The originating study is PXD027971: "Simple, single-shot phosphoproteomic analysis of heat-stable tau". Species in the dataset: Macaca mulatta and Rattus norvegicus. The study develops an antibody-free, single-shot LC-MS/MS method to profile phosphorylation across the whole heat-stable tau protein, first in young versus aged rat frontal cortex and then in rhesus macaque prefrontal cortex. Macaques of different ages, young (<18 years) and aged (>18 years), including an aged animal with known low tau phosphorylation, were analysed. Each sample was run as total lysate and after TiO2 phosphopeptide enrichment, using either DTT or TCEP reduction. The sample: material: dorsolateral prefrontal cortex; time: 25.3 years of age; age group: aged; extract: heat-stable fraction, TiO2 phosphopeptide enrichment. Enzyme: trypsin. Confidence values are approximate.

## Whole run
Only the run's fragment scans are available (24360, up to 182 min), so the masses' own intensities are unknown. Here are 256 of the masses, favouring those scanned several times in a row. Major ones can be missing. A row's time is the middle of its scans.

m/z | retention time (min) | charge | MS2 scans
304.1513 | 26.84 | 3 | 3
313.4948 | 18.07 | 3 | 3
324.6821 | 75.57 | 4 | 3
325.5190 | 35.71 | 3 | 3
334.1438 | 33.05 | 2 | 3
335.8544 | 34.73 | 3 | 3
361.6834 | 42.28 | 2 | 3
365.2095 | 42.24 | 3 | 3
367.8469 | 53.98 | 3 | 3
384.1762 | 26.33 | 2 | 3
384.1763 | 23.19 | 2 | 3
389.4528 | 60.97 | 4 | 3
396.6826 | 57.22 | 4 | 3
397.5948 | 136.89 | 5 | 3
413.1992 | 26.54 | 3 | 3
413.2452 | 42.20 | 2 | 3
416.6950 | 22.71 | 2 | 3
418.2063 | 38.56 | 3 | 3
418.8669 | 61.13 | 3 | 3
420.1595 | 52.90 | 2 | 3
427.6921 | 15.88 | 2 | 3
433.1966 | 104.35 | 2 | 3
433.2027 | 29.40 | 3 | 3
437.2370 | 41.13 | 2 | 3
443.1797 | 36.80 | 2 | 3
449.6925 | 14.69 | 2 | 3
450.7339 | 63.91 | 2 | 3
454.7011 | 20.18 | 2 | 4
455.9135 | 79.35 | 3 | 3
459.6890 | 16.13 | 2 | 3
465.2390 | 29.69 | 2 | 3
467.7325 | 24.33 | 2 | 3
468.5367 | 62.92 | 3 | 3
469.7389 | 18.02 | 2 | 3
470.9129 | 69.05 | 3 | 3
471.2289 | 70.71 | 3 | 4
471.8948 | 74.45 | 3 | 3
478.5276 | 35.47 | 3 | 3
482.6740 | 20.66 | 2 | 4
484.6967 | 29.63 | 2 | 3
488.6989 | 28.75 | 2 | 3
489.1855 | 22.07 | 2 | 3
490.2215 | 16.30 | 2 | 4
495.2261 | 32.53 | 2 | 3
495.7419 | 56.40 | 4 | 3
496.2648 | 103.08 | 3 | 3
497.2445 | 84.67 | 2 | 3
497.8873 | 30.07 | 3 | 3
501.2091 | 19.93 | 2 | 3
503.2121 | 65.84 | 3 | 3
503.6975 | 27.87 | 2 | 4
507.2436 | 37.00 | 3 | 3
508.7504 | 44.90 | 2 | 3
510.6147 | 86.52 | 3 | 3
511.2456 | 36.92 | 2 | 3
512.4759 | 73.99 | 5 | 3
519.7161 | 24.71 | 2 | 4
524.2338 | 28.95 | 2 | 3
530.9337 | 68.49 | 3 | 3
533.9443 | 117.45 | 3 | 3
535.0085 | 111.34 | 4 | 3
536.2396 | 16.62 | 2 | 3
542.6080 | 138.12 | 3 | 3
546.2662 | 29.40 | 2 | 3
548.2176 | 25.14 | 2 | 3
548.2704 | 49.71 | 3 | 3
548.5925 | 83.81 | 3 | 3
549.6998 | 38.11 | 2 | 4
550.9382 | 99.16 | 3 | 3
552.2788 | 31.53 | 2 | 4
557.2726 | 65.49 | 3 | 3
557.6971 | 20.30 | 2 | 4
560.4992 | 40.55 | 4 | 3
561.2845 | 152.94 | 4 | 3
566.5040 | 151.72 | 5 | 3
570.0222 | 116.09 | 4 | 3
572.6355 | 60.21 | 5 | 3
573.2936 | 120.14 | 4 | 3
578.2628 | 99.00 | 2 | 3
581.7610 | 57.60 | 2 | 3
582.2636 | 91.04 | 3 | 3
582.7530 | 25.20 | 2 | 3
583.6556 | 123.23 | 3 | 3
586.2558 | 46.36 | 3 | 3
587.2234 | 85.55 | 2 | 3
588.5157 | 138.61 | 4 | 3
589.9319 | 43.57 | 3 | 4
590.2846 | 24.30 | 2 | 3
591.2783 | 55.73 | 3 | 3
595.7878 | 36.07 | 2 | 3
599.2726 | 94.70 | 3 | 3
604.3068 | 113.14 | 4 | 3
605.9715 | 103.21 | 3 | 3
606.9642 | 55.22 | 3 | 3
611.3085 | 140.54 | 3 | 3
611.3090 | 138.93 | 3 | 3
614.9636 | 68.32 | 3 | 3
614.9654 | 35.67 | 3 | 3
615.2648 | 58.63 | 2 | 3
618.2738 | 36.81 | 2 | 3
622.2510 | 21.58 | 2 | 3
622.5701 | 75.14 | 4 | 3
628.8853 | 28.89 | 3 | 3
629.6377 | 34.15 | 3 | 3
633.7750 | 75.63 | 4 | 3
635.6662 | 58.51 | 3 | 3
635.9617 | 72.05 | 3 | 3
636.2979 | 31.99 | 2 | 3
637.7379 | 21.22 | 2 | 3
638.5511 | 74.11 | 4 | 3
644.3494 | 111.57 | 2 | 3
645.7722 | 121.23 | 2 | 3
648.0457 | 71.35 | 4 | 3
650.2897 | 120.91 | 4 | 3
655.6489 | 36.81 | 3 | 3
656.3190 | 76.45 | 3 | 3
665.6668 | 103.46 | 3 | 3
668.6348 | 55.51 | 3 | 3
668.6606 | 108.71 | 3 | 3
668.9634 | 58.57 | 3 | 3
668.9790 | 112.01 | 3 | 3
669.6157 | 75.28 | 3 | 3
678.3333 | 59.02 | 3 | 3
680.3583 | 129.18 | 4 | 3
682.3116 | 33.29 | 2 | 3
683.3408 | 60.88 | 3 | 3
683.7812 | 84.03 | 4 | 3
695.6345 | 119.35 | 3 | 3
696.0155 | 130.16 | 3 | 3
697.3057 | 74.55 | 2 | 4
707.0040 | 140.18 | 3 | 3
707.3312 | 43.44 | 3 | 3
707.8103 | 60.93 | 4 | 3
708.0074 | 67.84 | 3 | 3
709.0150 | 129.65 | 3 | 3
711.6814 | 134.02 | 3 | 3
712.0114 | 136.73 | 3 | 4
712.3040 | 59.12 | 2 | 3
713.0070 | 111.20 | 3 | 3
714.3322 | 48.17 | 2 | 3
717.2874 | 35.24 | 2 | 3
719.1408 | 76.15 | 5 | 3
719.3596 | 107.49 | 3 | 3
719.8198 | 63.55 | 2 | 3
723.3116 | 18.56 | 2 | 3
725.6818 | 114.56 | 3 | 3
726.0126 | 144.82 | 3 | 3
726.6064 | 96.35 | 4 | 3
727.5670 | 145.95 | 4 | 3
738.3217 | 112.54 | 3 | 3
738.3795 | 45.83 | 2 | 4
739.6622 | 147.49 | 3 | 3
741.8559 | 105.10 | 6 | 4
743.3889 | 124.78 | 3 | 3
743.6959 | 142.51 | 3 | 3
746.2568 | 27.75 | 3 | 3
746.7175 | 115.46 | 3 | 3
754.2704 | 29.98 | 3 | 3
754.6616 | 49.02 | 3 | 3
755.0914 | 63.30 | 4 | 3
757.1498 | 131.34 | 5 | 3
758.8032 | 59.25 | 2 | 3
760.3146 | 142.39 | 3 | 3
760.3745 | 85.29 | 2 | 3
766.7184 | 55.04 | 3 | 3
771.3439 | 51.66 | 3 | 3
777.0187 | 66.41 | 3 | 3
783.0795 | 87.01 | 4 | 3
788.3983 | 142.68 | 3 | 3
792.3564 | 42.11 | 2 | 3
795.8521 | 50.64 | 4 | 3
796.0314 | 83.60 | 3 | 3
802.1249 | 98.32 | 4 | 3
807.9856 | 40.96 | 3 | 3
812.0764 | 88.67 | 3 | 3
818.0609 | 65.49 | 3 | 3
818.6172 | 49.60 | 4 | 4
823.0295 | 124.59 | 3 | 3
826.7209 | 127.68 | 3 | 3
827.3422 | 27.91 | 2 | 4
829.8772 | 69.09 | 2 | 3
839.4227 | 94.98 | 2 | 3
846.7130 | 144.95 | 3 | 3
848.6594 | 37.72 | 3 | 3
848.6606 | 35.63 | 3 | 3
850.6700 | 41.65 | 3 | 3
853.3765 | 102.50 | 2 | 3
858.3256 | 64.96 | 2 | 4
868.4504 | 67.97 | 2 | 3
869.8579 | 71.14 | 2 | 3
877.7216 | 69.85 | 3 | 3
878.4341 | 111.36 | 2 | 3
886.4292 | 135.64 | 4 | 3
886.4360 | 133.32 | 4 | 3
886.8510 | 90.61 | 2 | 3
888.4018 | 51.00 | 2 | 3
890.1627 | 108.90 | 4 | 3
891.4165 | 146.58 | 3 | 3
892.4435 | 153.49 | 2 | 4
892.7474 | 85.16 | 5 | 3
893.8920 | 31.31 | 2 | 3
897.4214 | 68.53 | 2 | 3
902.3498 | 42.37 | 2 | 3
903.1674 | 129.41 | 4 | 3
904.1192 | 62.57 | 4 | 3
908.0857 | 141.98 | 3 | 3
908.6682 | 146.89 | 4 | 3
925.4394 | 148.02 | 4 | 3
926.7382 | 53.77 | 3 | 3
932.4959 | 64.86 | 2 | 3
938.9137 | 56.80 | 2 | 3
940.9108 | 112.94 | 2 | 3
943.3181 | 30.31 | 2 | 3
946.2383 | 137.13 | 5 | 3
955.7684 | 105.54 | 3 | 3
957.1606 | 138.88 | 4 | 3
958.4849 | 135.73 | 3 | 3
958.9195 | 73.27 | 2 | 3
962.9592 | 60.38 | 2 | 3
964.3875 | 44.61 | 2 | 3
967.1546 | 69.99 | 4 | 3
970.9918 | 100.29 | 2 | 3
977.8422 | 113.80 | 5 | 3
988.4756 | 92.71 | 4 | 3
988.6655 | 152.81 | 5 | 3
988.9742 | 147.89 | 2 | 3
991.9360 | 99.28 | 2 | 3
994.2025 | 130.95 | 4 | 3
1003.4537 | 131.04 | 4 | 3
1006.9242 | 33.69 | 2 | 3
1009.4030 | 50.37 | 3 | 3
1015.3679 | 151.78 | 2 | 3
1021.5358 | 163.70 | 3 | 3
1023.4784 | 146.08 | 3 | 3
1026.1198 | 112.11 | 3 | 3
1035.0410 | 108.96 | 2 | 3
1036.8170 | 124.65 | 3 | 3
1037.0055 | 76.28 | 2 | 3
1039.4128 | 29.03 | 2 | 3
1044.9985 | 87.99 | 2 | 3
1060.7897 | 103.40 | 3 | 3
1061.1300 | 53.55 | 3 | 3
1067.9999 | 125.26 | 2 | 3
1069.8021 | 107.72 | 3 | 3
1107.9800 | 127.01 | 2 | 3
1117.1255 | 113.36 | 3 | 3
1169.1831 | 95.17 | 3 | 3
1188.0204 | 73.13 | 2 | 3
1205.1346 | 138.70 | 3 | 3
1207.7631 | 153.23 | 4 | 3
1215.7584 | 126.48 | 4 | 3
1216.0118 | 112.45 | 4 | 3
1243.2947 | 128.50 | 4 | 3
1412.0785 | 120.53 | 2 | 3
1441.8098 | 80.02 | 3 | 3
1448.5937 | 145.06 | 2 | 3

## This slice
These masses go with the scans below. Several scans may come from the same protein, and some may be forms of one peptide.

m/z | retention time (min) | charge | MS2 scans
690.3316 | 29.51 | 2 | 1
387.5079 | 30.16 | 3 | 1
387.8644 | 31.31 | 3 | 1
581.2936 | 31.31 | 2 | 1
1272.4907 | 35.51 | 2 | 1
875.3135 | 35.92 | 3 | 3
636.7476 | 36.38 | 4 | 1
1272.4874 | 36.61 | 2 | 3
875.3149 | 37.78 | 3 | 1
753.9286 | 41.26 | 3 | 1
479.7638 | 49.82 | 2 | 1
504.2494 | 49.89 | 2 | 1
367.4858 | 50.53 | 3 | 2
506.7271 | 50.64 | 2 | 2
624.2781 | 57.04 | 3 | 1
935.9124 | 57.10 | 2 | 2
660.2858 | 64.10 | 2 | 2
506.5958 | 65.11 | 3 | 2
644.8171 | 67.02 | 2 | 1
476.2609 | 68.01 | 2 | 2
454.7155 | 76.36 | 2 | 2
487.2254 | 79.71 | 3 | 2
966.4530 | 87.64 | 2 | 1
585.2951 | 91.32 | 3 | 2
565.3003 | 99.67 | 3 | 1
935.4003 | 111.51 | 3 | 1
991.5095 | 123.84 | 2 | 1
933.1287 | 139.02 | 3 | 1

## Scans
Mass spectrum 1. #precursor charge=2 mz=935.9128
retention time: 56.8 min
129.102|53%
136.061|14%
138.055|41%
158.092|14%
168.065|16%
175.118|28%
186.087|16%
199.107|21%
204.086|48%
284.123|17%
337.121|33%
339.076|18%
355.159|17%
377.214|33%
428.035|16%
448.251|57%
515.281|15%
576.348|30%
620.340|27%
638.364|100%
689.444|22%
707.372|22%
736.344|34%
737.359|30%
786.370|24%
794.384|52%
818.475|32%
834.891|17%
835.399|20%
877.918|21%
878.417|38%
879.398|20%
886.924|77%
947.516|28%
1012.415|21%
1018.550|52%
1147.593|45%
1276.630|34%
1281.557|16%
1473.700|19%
Candidates: {"NANS[Phospho]QEEAEELKATTR": "very high"}
Assigned peaks: 886.92 -> precursor-H3PO4^2 | 448.25 -> y4 | 1018.55 -> y9 | 794.38 -> y14-H3PO4^2 | 1147.59 -> y10 | 1276.63 -> y11 | 377.21 -> y3 | 818.48 -> y7 | 737.36 -> y13-H3PO4^2 | 576.35 -> y5 | 175.12 -> y1 | 947.52 -> y8 | 1473.70 -> y13-H3PO4 | 186.09 -> b2 | 158.09 -> a2

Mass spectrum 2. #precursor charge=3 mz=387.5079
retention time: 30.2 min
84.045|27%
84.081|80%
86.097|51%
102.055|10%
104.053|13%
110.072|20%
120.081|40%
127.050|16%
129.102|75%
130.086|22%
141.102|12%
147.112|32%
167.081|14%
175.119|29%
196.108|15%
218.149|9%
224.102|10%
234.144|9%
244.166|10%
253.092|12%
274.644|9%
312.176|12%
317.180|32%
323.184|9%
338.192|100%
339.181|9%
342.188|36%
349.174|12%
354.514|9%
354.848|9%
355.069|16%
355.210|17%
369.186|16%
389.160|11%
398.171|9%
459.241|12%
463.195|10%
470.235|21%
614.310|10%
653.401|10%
Candidates: {"GS[Phospho]PQQIDHAK": "very high"}
Assigned peaks: 84.08 -> imm K-NH3 | 129.10 -> y1-H2O | 86.10 -> imm L/I | 147.11 -> y1 | 84.05 -> imm Q-NH3 | 130.09 -> y1-NH3 | 470.24 -> y4 | 110.07 -> imm H | 355.21 -> y3 | 127.05 -> b2-H3PO4 | 224.10 -> b3-H3PO4 | 354.85 -> precursor-H3PO4^3 | 218.15 -> y2

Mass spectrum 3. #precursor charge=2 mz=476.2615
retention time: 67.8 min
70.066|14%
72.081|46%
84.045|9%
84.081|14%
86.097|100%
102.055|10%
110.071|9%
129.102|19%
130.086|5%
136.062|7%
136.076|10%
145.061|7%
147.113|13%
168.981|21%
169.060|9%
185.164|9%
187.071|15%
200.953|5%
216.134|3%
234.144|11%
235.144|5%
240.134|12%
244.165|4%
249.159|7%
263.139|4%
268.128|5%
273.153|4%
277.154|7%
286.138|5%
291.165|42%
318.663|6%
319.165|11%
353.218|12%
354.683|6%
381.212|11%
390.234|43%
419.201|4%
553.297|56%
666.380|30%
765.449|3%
Candidates: {"EGVLYVGSK": "very high"}
Assigned peaks: 86.10 -> imm L/I | 553.30 -> y5 | 72.08 -> imm V | 390.23 -> y4 | 291.17 -> y3 | 666.38 -> y6 | 129.10 -> y1-H2O | 187.07 -> b2 | 84.08 -> imm K-NH3 | 147.11 -> y1 | 381.21 -> b4-H2O | 234.14 -> y2 | 136.08 -> imm Y | 102.06 -> a1 | 84.05 -> imm E-H2O | 169.06 -> b2-H2O | 277.15 -> y5^2 | 145.06 -> GS internal | 235.14 -> YV-CO internal | 130.09 -> y1-NH3 | 268.13 -> b3-H2O | 286.14 -> b3 | 263.14 -> YV internal | 273.15 -> y3-H2O | 216.13 -> y2-H2O | 765.45 -> y7

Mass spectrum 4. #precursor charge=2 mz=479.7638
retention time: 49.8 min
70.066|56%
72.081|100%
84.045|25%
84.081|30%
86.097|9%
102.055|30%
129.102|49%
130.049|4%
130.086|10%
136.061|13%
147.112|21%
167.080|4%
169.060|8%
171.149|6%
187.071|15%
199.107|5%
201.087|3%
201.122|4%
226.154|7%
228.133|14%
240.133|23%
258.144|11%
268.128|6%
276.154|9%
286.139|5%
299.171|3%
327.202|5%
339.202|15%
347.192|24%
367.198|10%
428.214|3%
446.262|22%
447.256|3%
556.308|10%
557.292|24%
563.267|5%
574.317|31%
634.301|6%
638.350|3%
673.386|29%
Candidates: {"EGVVQVAEK": "very high"}
Assigned peaks: 72.08 -> imm V | 129.10 -> y1-H2O | 574.32 -> y5 | 102.06 -> a1 | 84.08 -> imm K-NH3 | 673.39 -> y6 | 84.05 -> imm E-H2O | 347.19 -> y3 | 557.29 -> y5-NH3 | 446.26 -> y4 | 147.11 -> y1 | 187.07 -> b2 | 228.13 -> VQ internal | 258.14 -> a3 | 367.20 -> b4-H2O | 556.31 -> y5-H2O | 130.09 -> y1-NH3 | 276.15 -> y2 | 169.06 -> b2-H2O | 268.13 -> b3-H2O | 327.20 -> VVQ internal | 286.14 -> b3 | 428.21 -> QVAE internal | 201.09 -> AE internal | 299.17 -> QVA internal

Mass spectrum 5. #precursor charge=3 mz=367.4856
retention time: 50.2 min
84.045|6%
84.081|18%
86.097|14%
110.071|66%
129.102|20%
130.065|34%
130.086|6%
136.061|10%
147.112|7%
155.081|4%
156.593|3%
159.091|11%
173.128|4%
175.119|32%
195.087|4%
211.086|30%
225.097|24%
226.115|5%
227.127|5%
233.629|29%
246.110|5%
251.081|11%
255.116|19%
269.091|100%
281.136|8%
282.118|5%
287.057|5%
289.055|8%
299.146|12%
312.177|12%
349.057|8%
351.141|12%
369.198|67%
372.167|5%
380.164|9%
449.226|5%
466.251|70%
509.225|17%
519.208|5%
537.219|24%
Candidates: {"HSGS[Phospho]WPGHR": "high"}
Assigned peaks: 466.25 -> y4 | 369.20 -> y3 | 110.07 -> imm H | 175.12 -> y1 | 233.63 -> y4^2 | 225.10 -> b2 | 537.22 -> b5-H3PO4 | 312.18 -> y2 | 351.14 -> b4-H3PO4 | 159.09 -> imm W | 449.23 -> y4-NH3 | 282.12 -> b3 | 155.08 -> PG internal | 195.09 -> GH internal | 156.59 -> y2^2

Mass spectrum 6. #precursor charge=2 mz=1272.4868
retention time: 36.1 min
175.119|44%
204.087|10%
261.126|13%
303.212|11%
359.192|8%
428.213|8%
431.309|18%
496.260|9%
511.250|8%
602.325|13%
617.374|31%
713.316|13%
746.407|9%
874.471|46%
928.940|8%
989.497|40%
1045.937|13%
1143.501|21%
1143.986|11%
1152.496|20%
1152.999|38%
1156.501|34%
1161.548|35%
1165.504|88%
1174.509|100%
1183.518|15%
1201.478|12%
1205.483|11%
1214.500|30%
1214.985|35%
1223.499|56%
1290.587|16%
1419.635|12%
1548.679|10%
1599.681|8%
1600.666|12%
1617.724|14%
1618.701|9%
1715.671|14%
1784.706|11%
Candidates: {"TGVTS[Phospho]TSDS[Phospho]EEEGDDQEGEKKR": "low", "TGVTSTS[Phospho]DS[Phospho]EEEGDDQEGEKKR": "very low", "TGVTST[Phospho]SDS[Phospho]EEEGDDQEGEKKR": "very low"}
The doubt is over which residue is modified.
Assigned peaks for the first candidate: 1223.50 -> precursor-H3PO4^2 | 874.47 -> y7 | 175.12 -> y1 | 989.50 -> y8 | 1161.55 -> y10 | 617.37 -> y5 | 431.31 -> y3 | 1290.59 -> y11 | 1715.67 -> y14 | 1419.64 -> y12 | 303.21 -> y2 | 1548.68 -> y13 | 746.41 -> y6 | 359.19 -> b4 | 428.21 -> b5-H3PO4

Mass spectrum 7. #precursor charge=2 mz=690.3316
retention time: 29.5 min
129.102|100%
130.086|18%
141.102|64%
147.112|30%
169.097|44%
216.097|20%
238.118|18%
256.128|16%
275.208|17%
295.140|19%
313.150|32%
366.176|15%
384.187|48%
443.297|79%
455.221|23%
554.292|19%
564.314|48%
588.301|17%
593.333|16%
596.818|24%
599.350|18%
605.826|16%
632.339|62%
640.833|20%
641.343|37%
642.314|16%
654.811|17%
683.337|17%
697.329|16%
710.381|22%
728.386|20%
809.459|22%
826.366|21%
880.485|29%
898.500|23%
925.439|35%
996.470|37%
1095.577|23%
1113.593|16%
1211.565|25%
Candidates: {"APSQAVESS[Phospho]PAKK": "high", "APSQAVES[Phospho]SPAKK": "very low"}
The doubt is over which residue is modified.
Assigned peaks for the first candidate: 129.10 -> y1-H2O | 443.30 -> y4 | 141.10 -> a2 | 384.19 -> b4 | 169.10 -> b2 | 996.47 -> y9 | 641.34 -> precursor-H3PO4^2 | 925.44 -> y8 | 313.15 -> PSQ internal | 147.11 -> y1 | 1211.57 -> y11 | 898.50 -> y9-H3PO4 | 455.22 -> b5 | 826.37 -> y7 | 728.39 -> y7-H3PO4 | 216.10 -> SQ internal | 295.14 -> PSQ-H2O internal | 554.29 -> b6 | 130.09 -> y1-NH3 | 599.35 -> y6-H3PO4 | 238.12 -> b3-H2O | 683.34 -> b7 | 275.21 -> y2 | 654.81 -> y12^2 | 605.83 -> y12-H3PO4^2 | 1113.59 -> y11-H3PO4 | 697.33 -> y6 | 256.13 -> b3 | 366.18 -> b4-H2O

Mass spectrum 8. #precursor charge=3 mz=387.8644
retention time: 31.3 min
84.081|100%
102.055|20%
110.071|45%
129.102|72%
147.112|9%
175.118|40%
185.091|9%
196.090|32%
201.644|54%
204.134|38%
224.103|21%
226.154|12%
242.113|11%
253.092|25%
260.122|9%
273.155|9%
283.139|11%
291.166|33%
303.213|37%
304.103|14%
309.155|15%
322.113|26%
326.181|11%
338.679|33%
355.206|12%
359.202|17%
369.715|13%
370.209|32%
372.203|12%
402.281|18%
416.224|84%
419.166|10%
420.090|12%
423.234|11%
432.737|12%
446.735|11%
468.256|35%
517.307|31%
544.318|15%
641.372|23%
Candidates: {"KAS[Phospho]GPPKGPSR": "very high"}
Assigned peaks: 84.08 -> imm K-NH3 | 416.22 -> y4 | 175.12 -> y1 | 468.26 -> y10-H3PO4^2 | 370.21 -> KGPS internal | 641.37 -> y6 | 224.10 -> GPS-H2O internal | 359.20 -> y3 | 544.32 -> y5 | 369.72 -> y7^2 | 355.21 -> precursor-H3PO4^3 | 432.74 -> y9-H3PO4^2 | 242.11 -> GPS internal | 326.18 -> b4-H3PO4 | 423.23 -> b5-H3PO4

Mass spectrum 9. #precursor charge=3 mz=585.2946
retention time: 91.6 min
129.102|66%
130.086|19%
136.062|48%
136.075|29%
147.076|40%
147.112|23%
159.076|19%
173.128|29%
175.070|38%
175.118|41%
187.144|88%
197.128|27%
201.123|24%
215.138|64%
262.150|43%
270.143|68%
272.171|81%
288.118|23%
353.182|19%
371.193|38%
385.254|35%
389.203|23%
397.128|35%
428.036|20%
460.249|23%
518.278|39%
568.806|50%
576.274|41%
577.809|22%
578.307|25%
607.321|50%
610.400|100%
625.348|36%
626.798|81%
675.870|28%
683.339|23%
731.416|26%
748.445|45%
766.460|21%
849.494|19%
Candidates: {"SSLTLTGETSS[Phospho]PKLPR": "moderate", "SSLTLTGETS[Phospho]SPKLPR": "very low"}
The doubt is over which residue is modified.
Assigned peaks for the first candidate: 610.40 -> y5 | 187.14 -> LT-CO internal | 272.17 -> y2 | 626.80 -> y11^2 | 270.14 -> b3-H2O | 215.14 -> LT internal | 576.27 -> y10^2 | 175.12 -> y1 | 147.08 -> a2 | 371.19 -> b4-H2O | 175.07 -> b2 | 385.25 -> y3 | 173.13 -> SL-CO internal | 197.13 -> LT-H2O internal | 578.31 -> y11-H3PO4^2 iso1 | 201.12 -> SL internal | 389.20 -> b4 | 288.12 -> TGE internal | 683.34 -> y12^2 | 577.81 -> y11-H3PO4^2 | 766.46 -> y7-H3PO4 | 159.08 -> TG internal

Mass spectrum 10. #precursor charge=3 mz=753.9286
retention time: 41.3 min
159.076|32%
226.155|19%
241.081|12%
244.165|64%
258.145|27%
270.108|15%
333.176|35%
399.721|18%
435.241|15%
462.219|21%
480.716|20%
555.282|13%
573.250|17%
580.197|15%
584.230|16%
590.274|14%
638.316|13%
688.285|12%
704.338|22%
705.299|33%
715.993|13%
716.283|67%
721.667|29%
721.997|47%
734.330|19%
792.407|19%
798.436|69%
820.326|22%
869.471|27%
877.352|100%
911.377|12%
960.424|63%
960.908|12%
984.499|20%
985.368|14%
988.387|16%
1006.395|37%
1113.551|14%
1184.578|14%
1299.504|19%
Candidates: {"TGVTS[Phospho]TSDS[Phospho]EEEGDDQEGEK": "very low", "TGVTSTS[Phospho]DS[Phospho]EEEGDDQEGEK": "very low", "TGVTS[Phospho]TS[Phospho]DSEEEGDDQEGEK": "very low", "TGVTST[Phospho]SDS[Phospho]EEEGDDQEGEK": "very low"}
The doubt is over which residue is modified.
Assigned peaks for the first candidate: 877.35 -> y8 | 1006.40 -> y9 | 333.18 -> y3 | 705.30 -> y6 | 159.08 -> b2 | 258.15 -> b3 | 820.33 -> y7 | 462.22 -> y4 | 573.25 -> y5-NH3 | 988.39 -> y9-H2O | 590.27 -> y5

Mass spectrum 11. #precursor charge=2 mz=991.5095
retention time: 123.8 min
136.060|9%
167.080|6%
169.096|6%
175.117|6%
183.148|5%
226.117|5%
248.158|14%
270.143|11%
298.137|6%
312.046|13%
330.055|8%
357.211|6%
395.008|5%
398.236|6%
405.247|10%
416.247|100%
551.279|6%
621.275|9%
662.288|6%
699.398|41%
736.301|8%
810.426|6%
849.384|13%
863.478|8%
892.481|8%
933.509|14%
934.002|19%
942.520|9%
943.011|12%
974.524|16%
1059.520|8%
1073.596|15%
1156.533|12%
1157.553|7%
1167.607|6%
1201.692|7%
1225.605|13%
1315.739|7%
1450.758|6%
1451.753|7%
Candidates: {"ASS[Phospho]LDLNKVFQPSVPATK": "moderate", "AS[Phospho]SLDLNKVFQPSVPATK": "very low"}
The doubt is over which residue is modified.
Assigned peaks for the first candidate: 416.25 -> y4 | 699.40 -> y7 | 974.52 -> y9 | 1073.60 -> y10 | 248.16 -> y2 | 270.14 -> PAT internal | 942.52 -> precursor-H3PO4^2 | 863.48 -> y16-H3PO4^2 | 1315.74 -> y12 | 1201.69 -> y11 | 810.43 -> y8-NH3 | 398.24 -> y4-H2O | 169.10 -> PA internal | 226.12 -> QP internal

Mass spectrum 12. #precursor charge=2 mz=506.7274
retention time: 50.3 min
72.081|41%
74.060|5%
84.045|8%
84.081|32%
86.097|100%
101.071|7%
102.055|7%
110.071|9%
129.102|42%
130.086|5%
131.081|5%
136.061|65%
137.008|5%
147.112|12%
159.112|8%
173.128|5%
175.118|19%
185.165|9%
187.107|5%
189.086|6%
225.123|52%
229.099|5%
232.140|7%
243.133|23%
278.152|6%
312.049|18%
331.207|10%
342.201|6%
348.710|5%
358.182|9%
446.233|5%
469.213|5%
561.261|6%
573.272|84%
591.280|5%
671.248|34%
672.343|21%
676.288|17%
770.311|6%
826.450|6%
Candidates: {"[Acetyl]-SLVSQNS[Phospho]R": "high", "[Acetyl]-SLVS[Phospho]QNSR": "very low"}
The doubt is over which residue is modified.
Assigned peaks for the first candidate: 86.10 -> imm L/I | 573.27 -> y5-H3PO4 | 225.12 -> b2-H2O | 72.08 -> imm V | 671.25 -> y5 | 243.13 -> b2 | 672.34 -> y6-H3PO4 | 175.12 -> y1 | 358.18 -> y3-H3PO4 | 159.11 -> VS-CO internal | 84.05 -> imm Q-NH3 | 102.06 -> a1 | 101.07 -> imm Q | 770.31 -> y6 | 342.20 -> b3 | 187.11 -> VS internal

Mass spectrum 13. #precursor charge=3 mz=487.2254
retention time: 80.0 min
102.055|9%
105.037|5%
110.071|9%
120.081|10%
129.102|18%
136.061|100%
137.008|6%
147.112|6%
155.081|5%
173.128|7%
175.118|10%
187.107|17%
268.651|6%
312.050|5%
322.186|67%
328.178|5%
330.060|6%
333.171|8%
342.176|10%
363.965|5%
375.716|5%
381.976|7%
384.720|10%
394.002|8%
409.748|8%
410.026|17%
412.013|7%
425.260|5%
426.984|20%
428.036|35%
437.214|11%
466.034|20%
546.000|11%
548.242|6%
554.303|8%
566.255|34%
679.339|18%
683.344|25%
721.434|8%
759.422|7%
Candidates: {"RKAS[Phospho]EEIEDFR": "very high"}
Assigned peaks: 322.19 -> y2 | 566.26 -> y4 | 683.34 -> b6-H3PO4 | 679.34 -> y5 | 437.21 -> y3 | 342.18 -> b6-H3PO4^2 | 120.08 -> imm F | 175.12 -> y1 | 102.06 -> imm E | 554.30 -> b5-H3PO4 | 548.24 -> y4-H2O | 425.26 -> b4-H3PO4

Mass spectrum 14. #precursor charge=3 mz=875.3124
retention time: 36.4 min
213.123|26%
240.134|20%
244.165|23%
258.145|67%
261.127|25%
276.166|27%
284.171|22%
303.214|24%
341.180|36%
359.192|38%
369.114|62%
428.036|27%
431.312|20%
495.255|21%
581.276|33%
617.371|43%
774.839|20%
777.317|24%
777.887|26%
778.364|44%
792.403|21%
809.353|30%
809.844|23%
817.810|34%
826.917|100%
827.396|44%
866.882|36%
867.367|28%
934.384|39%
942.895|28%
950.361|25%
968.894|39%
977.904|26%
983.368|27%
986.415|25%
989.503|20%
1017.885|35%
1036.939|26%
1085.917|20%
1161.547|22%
Candidates: {"TGVTST[Phospho]S[Phospho]DS[Phospho]EEEGDDQEGEKKR": "low", "TGVTS[Phospho]TS[Phospho]DS[Phospho]EEEGDDQEGEKKR": "very low", "TGVT[Phospho]STS[Phospho]DS[Phospho]EEEGDDQEGEKKR": "very low", "T[Phospho]GVTSTS[Phospho]DS[Phospho]EEEGDDQEGEKKR": "very low"}
The doubt is over which residue is modified.
Assigned peaks for the first candidate: 258.15 -> b3 | 617.37 -> y5 | 359.19 -> b4 | 341.18 -> b4-H2O | 581.28 -> y10^2 | 809.35 -> y14-H3PO4^2 | 950.36 -> y16-H3PO4^2 | 303.21 -> y2 | 1161.55 -> y10 | 495.26 -> y8^2 | 989.50 -> y8 | 774.84 -> y13^2 | 240.13 -> b3-H2O | 431.31 -> y3

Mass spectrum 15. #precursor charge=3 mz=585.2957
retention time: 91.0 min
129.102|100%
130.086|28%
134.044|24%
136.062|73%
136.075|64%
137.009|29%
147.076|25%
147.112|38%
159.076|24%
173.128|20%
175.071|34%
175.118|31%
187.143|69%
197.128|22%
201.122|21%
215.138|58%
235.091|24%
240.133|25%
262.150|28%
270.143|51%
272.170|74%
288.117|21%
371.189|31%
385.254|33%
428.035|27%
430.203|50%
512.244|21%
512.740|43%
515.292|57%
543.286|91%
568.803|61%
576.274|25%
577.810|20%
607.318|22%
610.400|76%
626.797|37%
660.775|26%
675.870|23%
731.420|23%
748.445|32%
Candidates: {"SSLTLTGETSS[Phospho]PKLPR": "low", "SSLTLTGET[Phospho]SSPKLPR": "very low", "SSLTLTGETS[Phospho]SPKLPR": "very low"}
The doubt is over which residue is modified.
Assigned peaks for the first candidate: 610.40 -> y5 | 272.17 -> y2 | 270.14 -> b3-H2O | 626.80 -> y11^2 | 175.07 -> b2 | 385.25 -> y3 | 175.12 -> y1 | 371.19 -> b4-H2O | 147.08 -> a2 | 576.27 -> y10^2 | 288.12 -> TGE internal | 577.81 -> y11-H3PO4^2

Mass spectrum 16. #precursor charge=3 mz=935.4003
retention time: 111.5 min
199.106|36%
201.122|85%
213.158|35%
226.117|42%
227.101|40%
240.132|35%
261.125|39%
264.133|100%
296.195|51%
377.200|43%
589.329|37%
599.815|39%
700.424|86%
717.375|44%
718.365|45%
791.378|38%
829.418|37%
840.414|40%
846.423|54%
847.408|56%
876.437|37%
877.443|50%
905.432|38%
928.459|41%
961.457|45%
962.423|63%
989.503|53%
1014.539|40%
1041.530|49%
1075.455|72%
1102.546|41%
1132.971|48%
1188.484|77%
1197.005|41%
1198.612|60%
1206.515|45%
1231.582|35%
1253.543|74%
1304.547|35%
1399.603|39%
Candidates: {"VTLQDY[Phospho]RLPDSDDDEDEETAIQ[Deamidated]R": "moderate", "VTLQDY[Phospho]RLPDSDDDEDEETAIQR isolated at M+1": "very low"}
The extra dalton could be deamidation or an isotope peak.
Assigned peaks for the first candidate: 201.12 -> b2 | 1188.48 -> y10-H2O | 962.42 -> y8 | 847.41 -> y7 | 296.20 -> b3-H2O | 1206.52 -> y10 | 718.37 -> y6 | 829.42 -> y7-H2O | 589.33 -> y5

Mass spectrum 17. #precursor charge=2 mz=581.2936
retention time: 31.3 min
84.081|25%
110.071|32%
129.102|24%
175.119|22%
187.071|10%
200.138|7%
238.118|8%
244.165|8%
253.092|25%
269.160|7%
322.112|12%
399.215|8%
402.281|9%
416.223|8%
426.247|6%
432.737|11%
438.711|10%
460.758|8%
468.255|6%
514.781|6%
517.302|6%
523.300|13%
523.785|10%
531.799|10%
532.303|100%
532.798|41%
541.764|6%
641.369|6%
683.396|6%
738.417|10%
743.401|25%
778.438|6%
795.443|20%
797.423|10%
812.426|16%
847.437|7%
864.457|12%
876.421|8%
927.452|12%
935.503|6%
The same neutral mass as scan 8, at another charge and at about the same time. Shared peaks include that scan's y1, y4 and y6.
Candidates: {"KAS[Phospho]GPPKGPSR": "very high"}
Assigned peaks: 532.30 -> precursor-H3PO4^2 | 84.08 -> imm K-NH3 | 175.12 -> y1 | 795.44 -> y8 | 864.46 -> y9-H3PO4 | 432.74 -> y9-H3PO4^2 | 738.42 -> y7 | 416.22 -> y4 | 269.16 -> b3-H3PO4 | 200.14 -> b2 | 468.26 -> y10-H3PO4^2 | 935.50 -> y10-H3PO4 | 641.37 -> y6

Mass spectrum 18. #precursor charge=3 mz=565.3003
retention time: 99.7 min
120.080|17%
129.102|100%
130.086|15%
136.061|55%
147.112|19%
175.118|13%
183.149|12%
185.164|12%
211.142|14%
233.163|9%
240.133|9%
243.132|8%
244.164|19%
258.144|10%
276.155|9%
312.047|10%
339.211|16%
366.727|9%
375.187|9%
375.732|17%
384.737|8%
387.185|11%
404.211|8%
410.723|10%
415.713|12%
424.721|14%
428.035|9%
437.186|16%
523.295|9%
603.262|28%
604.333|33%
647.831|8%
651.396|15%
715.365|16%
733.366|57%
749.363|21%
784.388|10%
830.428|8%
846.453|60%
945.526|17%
Candidates: {"LRS[Phospho]PSKVIESLQEK": "very high"}
Assigned peaks: 129.10 -> y1-H2O | 846.45 -> y7 | 733.37 -> y6 | 604.33 -> y5 | 603.26 -> b5-H2O | 749.36 -> b6 | 147.11 -> y1 | 375.73 -> b7-H3PO4^2 | 945.53 -> y8 | 339.21 -> b3-H3PO4 | 715.37 -> y6-H2O | 437.19 -> b3 | 651.40 -> b6-H3PO4 | 130.09 -> y1-NH3 | 424.72 -> b7^2 | 415.71 -> b7-H2O^2 | 387.19 -> y3-NH3 | 258.14 -> y2-H2O | 523.30 -> b5-H3PO4 | 276.16 -> y2 | 375.19 -> b6^2 | 243.13 -> IE internal | 830.43 -> b7-H2O | 404.21 -> y3

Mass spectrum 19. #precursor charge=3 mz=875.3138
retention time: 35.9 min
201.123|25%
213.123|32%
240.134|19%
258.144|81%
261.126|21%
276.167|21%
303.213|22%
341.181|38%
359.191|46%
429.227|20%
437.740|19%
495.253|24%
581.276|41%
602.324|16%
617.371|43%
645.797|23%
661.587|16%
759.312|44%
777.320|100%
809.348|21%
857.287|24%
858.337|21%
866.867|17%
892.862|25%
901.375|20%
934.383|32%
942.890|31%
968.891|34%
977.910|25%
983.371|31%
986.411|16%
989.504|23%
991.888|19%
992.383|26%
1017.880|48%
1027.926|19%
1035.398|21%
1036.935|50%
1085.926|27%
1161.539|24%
Candidates: {"TGVTST[Phospho]S[Phospho]DS[Phospho]EEEGDDQEGEKKR": "very low", "TGVTS[Phospho]TS[Phospho]DS[Phospho]EEEGDDQEGEKKR": "very low", "TGVT[Phospho]STS[Phospho]DS[Phospho]EEEGDDQEGEKKR": "very low", "T[Phospho]GVTS[Phospho]TSDS[Phospho]EEEGDDQEGEKKR": "very low"}
The doubt is over which residue is modified.
Assigned peaks for the first candidate: 258.14 -> b3 | 359.19 -> b4 | 617.37 -> y5 | 581.28 -> y10^2 | 341.18 -> b4-H2O | 201.12 -> VT internal | 495.25 -> y8^2 | 1161.54 -> y10 | 989.50 -> y8 | 645.80 -> y11^2 | 303.21 -> y2 | 809.35 -> y14-H3PO4^2 | 858.34 -> y14^2 | 429.23 -> y7-NH3^2 | 240.13 -> b3-H2O | 437.74 -> y7^2 | 866.87 -> y15-H3PO4^2

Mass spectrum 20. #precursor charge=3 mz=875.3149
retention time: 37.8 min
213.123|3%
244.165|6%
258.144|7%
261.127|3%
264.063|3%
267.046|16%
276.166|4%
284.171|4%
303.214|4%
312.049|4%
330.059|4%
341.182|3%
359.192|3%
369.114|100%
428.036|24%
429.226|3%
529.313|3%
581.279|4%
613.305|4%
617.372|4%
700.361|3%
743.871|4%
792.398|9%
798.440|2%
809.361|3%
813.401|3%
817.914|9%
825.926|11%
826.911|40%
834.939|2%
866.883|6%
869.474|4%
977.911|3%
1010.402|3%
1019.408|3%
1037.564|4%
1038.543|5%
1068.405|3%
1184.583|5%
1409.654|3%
Candidates: {"TGVTS[Phospho]TS[Phospho]DS[Phospho]EEEGDDQEGEKKR": "very low", "TGVTS[Phospho]T[Phospho]SDS[Phospho]EEEGDDQEGEKKR": "very low", "TGVTST[Phospho]S[Phospho]DS[Phospho]EEEGDDQEGEKKR": "very low"}
The doubt is over which residue is modified.
Assigned peaks for the first candidate: 258.14 -> b3 | 617.37 -> y5 | 303.21 -> y2 | 581.28 -> y10^2 | 429.23 -> y7-NH3^2 | 341.18 -> b4-H2O | 359.19 -> b4

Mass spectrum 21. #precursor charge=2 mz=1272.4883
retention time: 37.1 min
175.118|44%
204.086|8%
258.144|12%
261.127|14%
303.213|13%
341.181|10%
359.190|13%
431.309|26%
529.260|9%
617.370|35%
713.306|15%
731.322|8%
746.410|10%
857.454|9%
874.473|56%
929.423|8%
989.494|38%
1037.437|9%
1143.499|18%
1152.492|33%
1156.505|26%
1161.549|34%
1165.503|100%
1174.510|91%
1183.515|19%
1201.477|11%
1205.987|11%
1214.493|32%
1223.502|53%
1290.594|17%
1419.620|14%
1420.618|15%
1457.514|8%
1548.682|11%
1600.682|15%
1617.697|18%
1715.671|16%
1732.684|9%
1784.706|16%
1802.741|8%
Candidates: {"TGVTS[Phospho]TSDS[Phospho]EEEGDDQEGEKKR": "very low", "TGVTST[Phospho]SDS[Phospho]EEEGDDQEGEKKR": "very low", "TGVTSTS[Phospho]DS[Phospho]EEEGDDQEGEKKR": "very low"}
The doubt is over which residue is modified.
Assigned peaks for the first candidate: 874.47 -> y7 | 1223.50 -> precursor-H3PO4^2 | 175.12 -> y1 | 989.49 -> y8 | 617.37 -> y5 | 1161.55 -> y10 | 431.31 -> y3 | 1617.70 -> y14-H3PO4 | 1290.59 -> y11 | 1715.67 -> y14 | 1420.62 -> y12 iso1 | 1419.62 -> y12 | 359.19 -> b4 | 303.21 -> y2 | 258.14 -> b3 | 1548.68 -> y13 | 746.41 -> y6 | 341.18 -> b4-H2O | 857.45 -> y7-NH3 | 529.26 -> b6-H3PO4 | 731.32 -> b8-H3PO4

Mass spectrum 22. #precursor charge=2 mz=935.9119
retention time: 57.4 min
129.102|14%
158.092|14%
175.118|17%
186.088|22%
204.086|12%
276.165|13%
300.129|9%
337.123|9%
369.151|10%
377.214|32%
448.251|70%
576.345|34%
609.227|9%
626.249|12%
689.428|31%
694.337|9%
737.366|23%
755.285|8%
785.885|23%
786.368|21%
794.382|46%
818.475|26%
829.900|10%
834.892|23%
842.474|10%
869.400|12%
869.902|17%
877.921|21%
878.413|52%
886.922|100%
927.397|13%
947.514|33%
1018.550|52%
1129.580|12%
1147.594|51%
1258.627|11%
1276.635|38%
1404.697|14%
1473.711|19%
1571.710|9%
The same precursor as scan 1. Recurring here: that scan's y3, y4, y5, y7, y8, y9, y10 and y11.
Candidates: {"NANS[Phospho]QEEAEELKATTR": "very high"}
Assigned peaks: 886.92 -> precursor-H3PO4^2 | 448.25 -> y4 | 1018.55 -> y9 | 1147.59 -> y10 | 794.38 -> y14-H3PO4^2 | 1276.64 -> y11 | 576.35 -> y5 | 947.51 -> y8 | 377.21 -> y3 | 689.43 -> y6 | 818.48 -> y7 | 737.37 -> y13-H3PO4^2 | 186.09 -> b2 | 1473.71 -> y13-H3PO4 | 175.12 -> y1 | 158.09 -> a2 | 1404.70 -> y12 | 927.40 -> precursor-NH3^2 | 276.17 -> y2 | 1129.58 -> y10-H2O | 626.25 -> b6-H3PO4 | 1258.63 -> y11-H2O | 369.15 -> b4-H3PO4 | 829.90 -> y15-H3PO4^2 | 300.13 -> b3 | 694.34 -> y12-NH3^2

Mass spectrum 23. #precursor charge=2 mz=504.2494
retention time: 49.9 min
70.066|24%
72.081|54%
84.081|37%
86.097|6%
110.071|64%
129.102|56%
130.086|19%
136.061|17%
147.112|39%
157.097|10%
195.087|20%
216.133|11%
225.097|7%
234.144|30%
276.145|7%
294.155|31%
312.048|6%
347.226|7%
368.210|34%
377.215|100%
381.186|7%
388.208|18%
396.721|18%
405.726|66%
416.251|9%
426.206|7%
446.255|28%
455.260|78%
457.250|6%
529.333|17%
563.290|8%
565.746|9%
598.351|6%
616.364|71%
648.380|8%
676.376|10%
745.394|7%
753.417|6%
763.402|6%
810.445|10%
Candidates: {"VGHSLS[Phospho]ISK": "very high"}
Assigned peaks: 377.22 -> y7-H3PO4^2 | 455.26 -> precursor-H3PO4^2 | 616.36 -> y6-H3PO4 | 405.73 -> y8-H3PO4^2 | 110.07 -> imm H | 129.10 -> a2 | 72.08 -> imm V | 147.11 -> y1 | 84.08 -> imm K-NH3 | 294.16 -> b3 | 234.14 -> y2 | 195.09 -> GH internal | 130.09 -> y1-NH3 | 529.33 -> y5-H3PO4 | 216.13 -> y2-H2O | 810.45 -> y8-H3PO4 | 676.38 -> b7-H3PO4 | 157.10 -> b2 | 416.25 -> y4-H3PO4 | 563.29 -> b6-H3PO4 | 276.15 -> b3-H2O | 347.23 -> y3 | 426.21 -> y7^2 | 381.19 -> b4 | 225.10 -> HS internal | 753.42 -> y7-H3PO4 | 86.10 -> imm L/I | 763.40 -> b8-H3PO4

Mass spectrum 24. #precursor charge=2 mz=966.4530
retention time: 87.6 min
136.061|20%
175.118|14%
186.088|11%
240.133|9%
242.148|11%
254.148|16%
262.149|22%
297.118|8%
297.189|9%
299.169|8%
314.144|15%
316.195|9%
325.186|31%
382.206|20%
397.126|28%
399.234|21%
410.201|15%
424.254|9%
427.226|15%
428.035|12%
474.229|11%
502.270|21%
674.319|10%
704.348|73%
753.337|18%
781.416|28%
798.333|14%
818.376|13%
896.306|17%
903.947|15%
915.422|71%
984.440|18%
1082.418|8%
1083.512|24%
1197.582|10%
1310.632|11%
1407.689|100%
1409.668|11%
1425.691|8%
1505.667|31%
Candidates: {"GQAGLPGGLVS[Phospho]PGSGDQAQR": "very high"}
Assigned peaks: 1407.69 -> y15-H3PO4 | 704.35 -> y15-H3PO4^2 | 915.42 -> y9 | 1505.67 -> y15 | 325.19 -> GLPG internal | 1083.51 -> y11-H3PO4 | 502.27 -> y4 | 399.23 -> a5 | 753.34 -> y15^2 | 984.44 -> y10-H3PO4 | 427.23 -> b5 | 314.14 -> b4 | 410.20 -> b5-NH3 | 175.12 -> y1 | 818.38 -> y8 | 1310.63 -> y14-H3PO4 | 242.15 -> AGL internal | 186.09 -> b2 | 674.32 -> y6 | 424.25 -> PGGLV internal | 297.12 -> b4-NH3 | 1082.42 -> y10

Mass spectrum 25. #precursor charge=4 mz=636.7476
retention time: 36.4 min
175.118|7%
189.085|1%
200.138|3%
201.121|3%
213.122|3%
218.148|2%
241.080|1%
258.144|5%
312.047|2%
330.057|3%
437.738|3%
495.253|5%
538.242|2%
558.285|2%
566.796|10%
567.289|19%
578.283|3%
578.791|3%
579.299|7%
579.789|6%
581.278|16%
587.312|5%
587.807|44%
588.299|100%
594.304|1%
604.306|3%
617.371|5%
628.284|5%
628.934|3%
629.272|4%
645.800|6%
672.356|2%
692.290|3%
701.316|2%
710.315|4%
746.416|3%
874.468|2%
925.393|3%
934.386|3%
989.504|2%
Candidates: {"TGVTS[Phospho]TS[Phospho]DSEEEGDDQEGEKKR": "very low", "TGVTS[Phospho]TSDS[Phospho]EEEGDDQEGEKKR": "very low", "TGVTSTS[Phospho]DS[Phospho]EEEGDDQEGEKKR": "very low", "TGVTST[Phospho]S[Phospho]DSEEEGDDQEGEKKR": "very low"}
The doubt is over which residue is modified.
Assigned peaks for the first candidate: 581.28 -> y10^2 | 175.12 -> y1 | 645.80 -> y11^2 | 258.14 -> b3 | 617.37 -> y5 | 495.25 -> y8^2 | 710.32 -> y12^2 | 437.74 -> y7^2 | 746.42 -> y6 | 874.47 -> y7 | 701.32 -> y12-H2O^2 | 989.50 -> y8

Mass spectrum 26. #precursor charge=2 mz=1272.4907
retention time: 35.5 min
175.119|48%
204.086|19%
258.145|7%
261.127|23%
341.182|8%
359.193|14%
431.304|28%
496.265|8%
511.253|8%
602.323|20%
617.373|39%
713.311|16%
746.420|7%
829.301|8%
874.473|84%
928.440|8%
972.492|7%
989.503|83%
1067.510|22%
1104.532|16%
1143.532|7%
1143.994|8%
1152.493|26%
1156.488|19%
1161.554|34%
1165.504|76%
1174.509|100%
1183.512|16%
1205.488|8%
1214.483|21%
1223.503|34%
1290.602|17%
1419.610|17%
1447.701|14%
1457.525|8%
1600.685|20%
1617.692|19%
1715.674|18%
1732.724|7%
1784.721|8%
Candidates: {"TGVTS[Phospho]TSDS[Phospho]EEEGDDQEGEKKR": "low", "TGVTST[Phospho]SDS[Phospho]EEEGDDQEGEKKR": "very low", "TGVTSTS[Phospho]DS[Phospho]EEEGDDQEGEKKR": "very low"}
The doubt is over which residue is modified.
Assigned peaks for the first candidate: 874.47 -> y7 | 989.50 -> y8 | 175.12 -> y1 | 617.37 -> y5 | 1223.50 -> precursor-H3PO4^2 | 1161.55 -> y10 | 431.30 -> y3 | 1617.69 -> y14-H3PO4 | 1715.67 -> y14 | 1290.60 -> y11 | 1104.53 -> y9 | 359.19 -> b4 | 829.30 -> b8 | 341.18 -> b4-H2O | 258.15 -> b3 | 1143.53 -> y10-H2O | 1732.72 -> y15-H3PO4 | 746.42 -> y6

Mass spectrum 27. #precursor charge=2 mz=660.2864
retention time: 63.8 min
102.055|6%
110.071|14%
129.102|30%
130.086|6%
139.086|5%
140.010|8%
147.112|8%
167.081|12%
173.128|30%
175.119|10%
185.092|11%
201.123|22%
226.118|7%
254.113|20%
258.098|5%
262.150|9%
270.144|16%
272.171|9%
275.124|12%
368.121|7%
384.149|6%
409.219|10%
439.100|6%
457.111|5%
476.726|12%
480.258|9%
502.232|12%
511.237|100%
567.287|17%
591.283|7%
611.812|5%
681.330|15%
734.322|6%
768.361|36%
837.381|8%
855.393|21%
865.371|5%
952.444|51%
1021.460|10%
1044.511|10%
Candidates: {"SLS[Phospho]PSSNSAFSR": "very high"}
Assigned peaks: 511.24 -> y10-H3PO4^2 | 952.44 -> y9 | 768.36 -> y7 | 173.13 -> a2 | 201.12 -> b2 | 855.39 -> y8 | 567.29 -> y5 | 270.14 -> b3-H3PO4 | 681.33 -> y6 | 476.73 -> y9^2 | 167.08 -> PS-H2O internal | 185.09 -> PS internal | 175.12 -> y1 | 1021.46 -> y10-H3PO4 | 409.22 -> y3 | 480.26 -> y4 | 262.15 -> y2 | 837.38 -> y8-H2O | 368.12 -> b3

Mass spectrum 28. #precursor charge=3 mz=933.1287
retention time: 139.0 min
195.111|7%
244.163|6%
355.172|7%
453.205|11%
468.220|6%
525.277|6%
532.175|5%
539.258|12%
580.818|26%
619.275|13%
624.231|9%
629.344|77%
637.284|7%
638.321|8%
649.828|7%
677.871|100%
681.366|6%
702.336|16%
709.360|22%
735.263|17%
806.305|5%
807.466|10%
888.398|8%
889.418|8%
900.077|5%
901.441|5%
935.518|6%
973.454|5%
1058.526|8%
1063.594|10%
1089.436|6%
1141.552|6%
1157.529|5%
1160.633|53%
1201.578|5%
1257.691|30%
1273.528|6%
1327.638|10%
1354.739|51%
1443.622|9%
Candidates: {"VAPSPWAPSS[Phospho]PTGQPPPGAQSSVVIFR": "low", "VAPSPWAPS[Phospho]SPTGQPPPGAQSSVVIFR": "very low", "VAPSPWAPSSPT[Phospho]GQPPPGAQSSVVIFR": "very low"}
The doubt is over which residue is modified.
Assigned peaks for the first candidate: 677.87 -> y13^2 | 629.34 -> y12^2 | 1160.63 -> y11 | 1354.74 -> y13 | 1257.69 -> y12 | 580.82 -> y11^2 | 709.36 -> b7 | 539.26 -> PSPWA internal | 807.47 -> y7 | 1063.59 -> y10 | 1443.62 -> b14 | 638.32 -> b6 | 195.11 -> PP internal | 355.17 -> PWA internal | 935.52 -> y8 | 468.22 -> PSPW internal | 681.37 -> a7

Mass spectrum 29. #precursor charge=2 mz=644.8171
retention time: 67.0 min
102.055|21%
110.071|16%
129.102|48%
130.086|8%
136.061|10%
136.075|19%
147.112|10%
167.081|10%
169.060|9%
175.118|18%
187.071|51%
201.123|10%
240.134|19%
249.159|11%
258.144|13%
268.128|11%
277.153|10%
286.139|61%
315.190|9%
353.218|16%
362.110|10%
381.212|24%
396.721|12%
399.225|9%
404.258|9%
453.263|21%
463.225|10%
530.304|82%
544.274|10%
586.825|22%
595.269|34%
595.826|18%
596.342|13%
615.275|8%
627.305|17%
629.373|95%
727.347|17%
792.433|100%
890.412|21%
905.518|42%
Compared with scan 3, the neutral mass is about 337.11 Da heavier. Shared peaks include that scan's b2 and b3. Shifted by that mass: that scan's y4 to 727.35 (y6 here), y5 to 890.41 (y7 here).
Candidates: {"EGVLYVGS[Phospho]KTR": "high"}
Assigned peaks: 792.43 -> y7-H3PO4 | 629.37 -> y6-H3PO4 | 530.30 -> y5-H3PO4 | 286.14 -> b3 | 187.07 -> b2 | 905.52 -> y8-H3PO4 | 381.21 -> b4-H2O | 102.06 -> a1 | 890.41 -> y7 | 453.26 -> y8-H3PO4^2 | 136.08 -> imm Y | 595.83 -> precursor-H3PO4^2 | 175.12 -> y1 | 727.35 -> y6 | 258.14 -> a3 | 396.72 -> y7-H3PO4^2 | 268.13 -> b3-H2O | 249.16 -> LY-CO internal | 544.27 -> b5-H2O | 277.15 -> LY internal | 404.26 -> y3 | 399.23 -> b4 | 315.19 -> y6-H3PO4^2 | 169.06 -> b2-H2O

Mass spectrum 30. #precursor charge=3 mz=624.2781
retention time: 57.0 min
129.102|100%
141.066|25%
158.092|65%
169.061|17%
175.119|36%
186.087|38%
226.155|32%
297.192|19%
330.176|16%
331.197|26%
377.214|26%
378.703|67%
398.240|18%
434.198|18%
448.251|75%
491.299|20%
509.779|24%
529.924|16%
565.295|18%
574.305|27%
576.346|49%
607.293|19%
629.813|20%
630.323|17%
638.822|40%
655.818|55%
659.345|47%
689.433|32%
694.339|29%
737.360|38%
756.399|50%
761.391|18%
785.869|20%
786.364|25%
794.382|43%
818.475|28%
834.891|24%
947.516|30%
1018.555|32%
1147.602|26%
Same neutral mass as scan 1, at another charge and at about the same time. Recurring here: scan 1's y1, y3, y4, y5, y7, y8, y9 and y10.
Candidates: {"NANS[Phospho]QEEAEELKATTR": "very high"}
Assigned peaks: 448.25 -> y4 | 158.09 -> a2 | 576.35 -> y5 | 794.38 -> y14-H3PO4^2 | 638.82 -> y11^2 | 186.09 -> b2 | 737.36 -> y13-H3PO4^2 | 175.12 -> y1 | 689.43 -> y6 | 1018.56 -> y9 | 947.52 -> y8 | 694.34 -> y12-NH3^2 | 818.48 -> y7 | 574.31 -> y10^2 | 1147.60 -> y10 | 377.21 -> y3 | 509.78 -> y9^2 | 629.81 -> y11-H2O^2 | 565.30 -> y10-H2O^2 | 169.06 -> b2-NH3

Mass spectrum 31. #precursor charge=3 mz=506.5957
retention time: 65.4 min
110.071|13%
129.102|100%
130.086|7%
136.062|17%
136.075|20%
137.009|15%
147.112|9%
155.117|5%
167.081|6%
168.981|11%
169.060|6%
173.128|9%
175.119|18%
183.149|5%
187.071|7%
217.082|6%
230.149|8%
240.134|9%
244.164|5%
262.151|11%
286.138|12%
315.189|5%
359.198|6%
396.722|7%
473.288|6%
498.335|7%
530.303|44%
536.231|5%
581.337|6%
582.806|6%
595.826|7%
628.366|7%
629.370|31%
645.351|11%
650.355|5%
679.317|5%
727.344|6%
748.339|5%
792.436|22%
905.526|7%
Compared with scan 29, the neutral mass is about 229.15 Da heavier. Recurring here: scan 29's y1 and y6. Moved by the same mass: scan 29's b4 to 628.37 (b6 here).
Candidates: {"TKEGVLYVGS[Phospho]KTR": "moderate", "TKEGVLYVGSKT[Phospho]R": "very low"}
The doubt is over which residue is modified.
Assigned peaks for the first candidate: 530.30 -> y5-H3PO4 | 629.37 -> y6-H3PO4 | 792.44 -> y7-H3PO4 | 136.08 -> imm Y | 175.12 -> y1 | 286.14 -> y4^2 | 230.15 -> b2 | 905.53 -> y8-H3PO4 | 396.72 -> y7-H3PO4^2 | 187.07 -> EG internal | 595.83 -> y11-H3PO4^2 | 628.37 -> b6 | 359.20 -> b3 | 473.29 -> y4-H3PO4 | 727.34 -> y6 | 169.06 -> EG-H2O internal | 315.19 -> y6-H3PO4^2

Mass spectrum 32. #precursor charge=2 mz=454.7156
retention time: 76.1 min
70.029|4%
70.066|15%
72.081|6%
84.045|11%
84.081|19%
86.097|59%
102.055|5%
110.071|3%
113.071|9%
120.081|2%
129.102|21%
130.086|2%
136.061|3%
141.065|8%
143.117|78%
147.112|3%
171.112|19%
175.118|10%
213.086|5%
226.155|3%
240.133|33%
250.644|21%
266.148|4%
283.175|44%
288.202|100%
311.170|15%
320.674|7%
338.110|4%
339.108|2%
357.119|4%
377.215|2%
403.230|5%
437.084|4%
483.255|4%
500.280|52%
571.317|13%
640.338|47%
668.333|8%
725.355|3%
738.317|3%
Candidates: {"GLS[Phospho]APDLR": "very high"}
Assigned peaks: 288.20 -> y2 | 143.12 -> a2 | 86.10 -> imm L/I | 500.28 -> y4 | 640.34 -> y6-H3PO4 | 240.13 -> b3-H3PO4 | 250.64 -> y4^2 | 171.11 -> b2 | 311.17 -> b4-H3PO4 | 70.07 -> imm P | 571.32 -> y5 | 175.12 -> y1 | 320.67 -> y6-H3PO4^2 | 403.23 -> y3 | 213.09 -> PD internal | 338.11 -> b3 | 483.26 -> y4-NH3 | 738.32 -> y6 | 377.22 -> y7-H3PO4^2

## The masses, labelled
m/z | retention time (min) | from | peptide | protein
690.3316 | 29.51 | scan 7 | APSQAVESS[Phospho]PAKK (site uncertain) | REPS2
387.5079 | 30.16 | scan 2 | GS[Phospho]PQQIDHAK | KHSRP
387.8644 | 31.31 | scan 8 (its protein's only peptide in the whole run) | KAS[Phospho]GPPKGPSR | CRIP2 (rests on one peptide)
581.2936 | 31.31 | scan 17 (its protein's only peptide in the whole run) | KAS[Phospho]GPPKGPSR | CRIP2 (rests on one peptide)
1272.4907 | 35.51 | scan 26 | TGVTS[Phospho]TSDS[Phospho]EEEGDDQEGEKKR (site uncertain) | PSIP1
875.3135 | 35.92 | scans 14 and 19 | TGVTST[Phospho]S[Phospho]DS[Phospho]EEEGDDQEGEKKR (site uncertain) | PSIP1
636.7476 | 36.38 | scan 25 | TGVTS[Phospho]TS[Phospho]DSEEEGDDQEGEKKR (only a guess) | PSIP1, if the peptide is right
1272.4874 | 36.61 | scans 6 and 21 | TGVTS[Phospho]TSDS[Phospho]EEEGDDQEGEKKR (site uncertain) | PSIP1
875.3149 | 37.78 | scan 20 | TGVTS[Phospho]TS[Phospho]DS[Phospho]EEEGDDQEGEKKR (only a guess) | PSIP1, if the peptide is right
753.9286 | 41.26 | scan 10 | TGVTS[Phospho]TSDS[Phospho]EEEGDDQEGEK (only a guess) | PSIP1, if the peptide is right
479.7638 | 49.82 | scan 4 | EGVVQVAEK | a variant or close relative of Beta-synuclein (A0A8J8Y699)
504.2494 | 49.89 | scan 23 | VGHSLS[Phospho]ISK | JCAD
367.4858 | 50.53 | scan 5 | HSGS[Phospho]WPGHR | JCAD
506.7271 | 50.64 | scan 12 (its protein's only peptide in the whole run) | [Acetyl]-SLVSQNS[Phospho]R (site uncertain) | Magee1 (rests on one peptide)
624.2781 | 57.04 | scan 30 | NANS[Phospho]QEEAEELKATTR | JCAD
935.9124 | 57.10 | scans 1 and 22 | NANS[Phospho]QEEAEELKATTR | JCAD
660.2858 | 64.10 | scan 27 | SLS[Phospho]PSSNSAFSR | JCAD
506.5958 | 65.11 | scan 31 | TKEGVLYVGS[Phospho]KTR (site uncertain) | Beta-synuclein (A0A8J8Y699)
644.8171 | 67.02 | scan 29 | EGVLYVGS[Phospho]KTR | Beta-synuclein (A0A8J8Y699)
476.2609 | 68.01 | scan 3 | EGVLYVGSK | Beta-synuclein (A0A8J8Y699) (or a close relative)
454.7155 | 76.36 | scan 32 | GLS[Phospho]APDLR | JCAD
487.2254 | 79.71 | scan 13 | RKAS[Phospho]EEIEDFR | IFT43
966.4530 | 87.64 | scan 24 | GQAGLPGGLVS[Phospho]PGSGDQAQR | JCAD
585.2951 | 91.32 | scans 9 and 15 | SSLTLTGETSS[Phospho]PKLPR (site uncertain) | IFT43
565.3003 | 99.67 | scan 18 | LRS[Phospho]PSKVIESLQEK | JCAD
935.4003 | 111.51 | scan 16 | VTLQDY[Phospho]RLPDSDDDEDEETAIQ[Deamidated]R (uncertain) | ZFYVE19, if the peptide is right
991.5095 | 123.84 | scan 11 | ASS[Phospho]LDLNKVFQPSVPATK (site uncertain) | REPS2
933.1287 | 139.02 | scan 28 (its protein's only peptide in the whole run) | VAPSPWAPSS[Phospho]PTGQPPPGAQSSVVIFR (site uncertain) | PSD (rests on one peptide)

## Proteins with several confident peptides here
- Scans 1, 5, 18, 22, 23, 24, 27, 30 and 32: 7 peptides of Junctional cadherin 5 associated (JCAD, F7F6K7). These scans cover residues 677-685, 755-766, 1039-1046, 1230-1243 and 1275-1319 of its 1356 residues.
- Scans 3, 4, 29 and 31: 4 peptides of Beta-synuclein (EGK_17180, A0A8J8Y699) or of its close relatives.
- Scans 7 and 11: 2 peptides of RALBP1 associated Eps domain containing 2 (REPS2, F7CLI2). These scans cover residues 484-501 and 535-547 of its 653 residues.
- Scans 9, 13 and 15: 2 peptides of Intraflagellar transport 43 (IFT43, H9FPF8). These scans cover residues 42-57 and 75-85 of its 208 residues.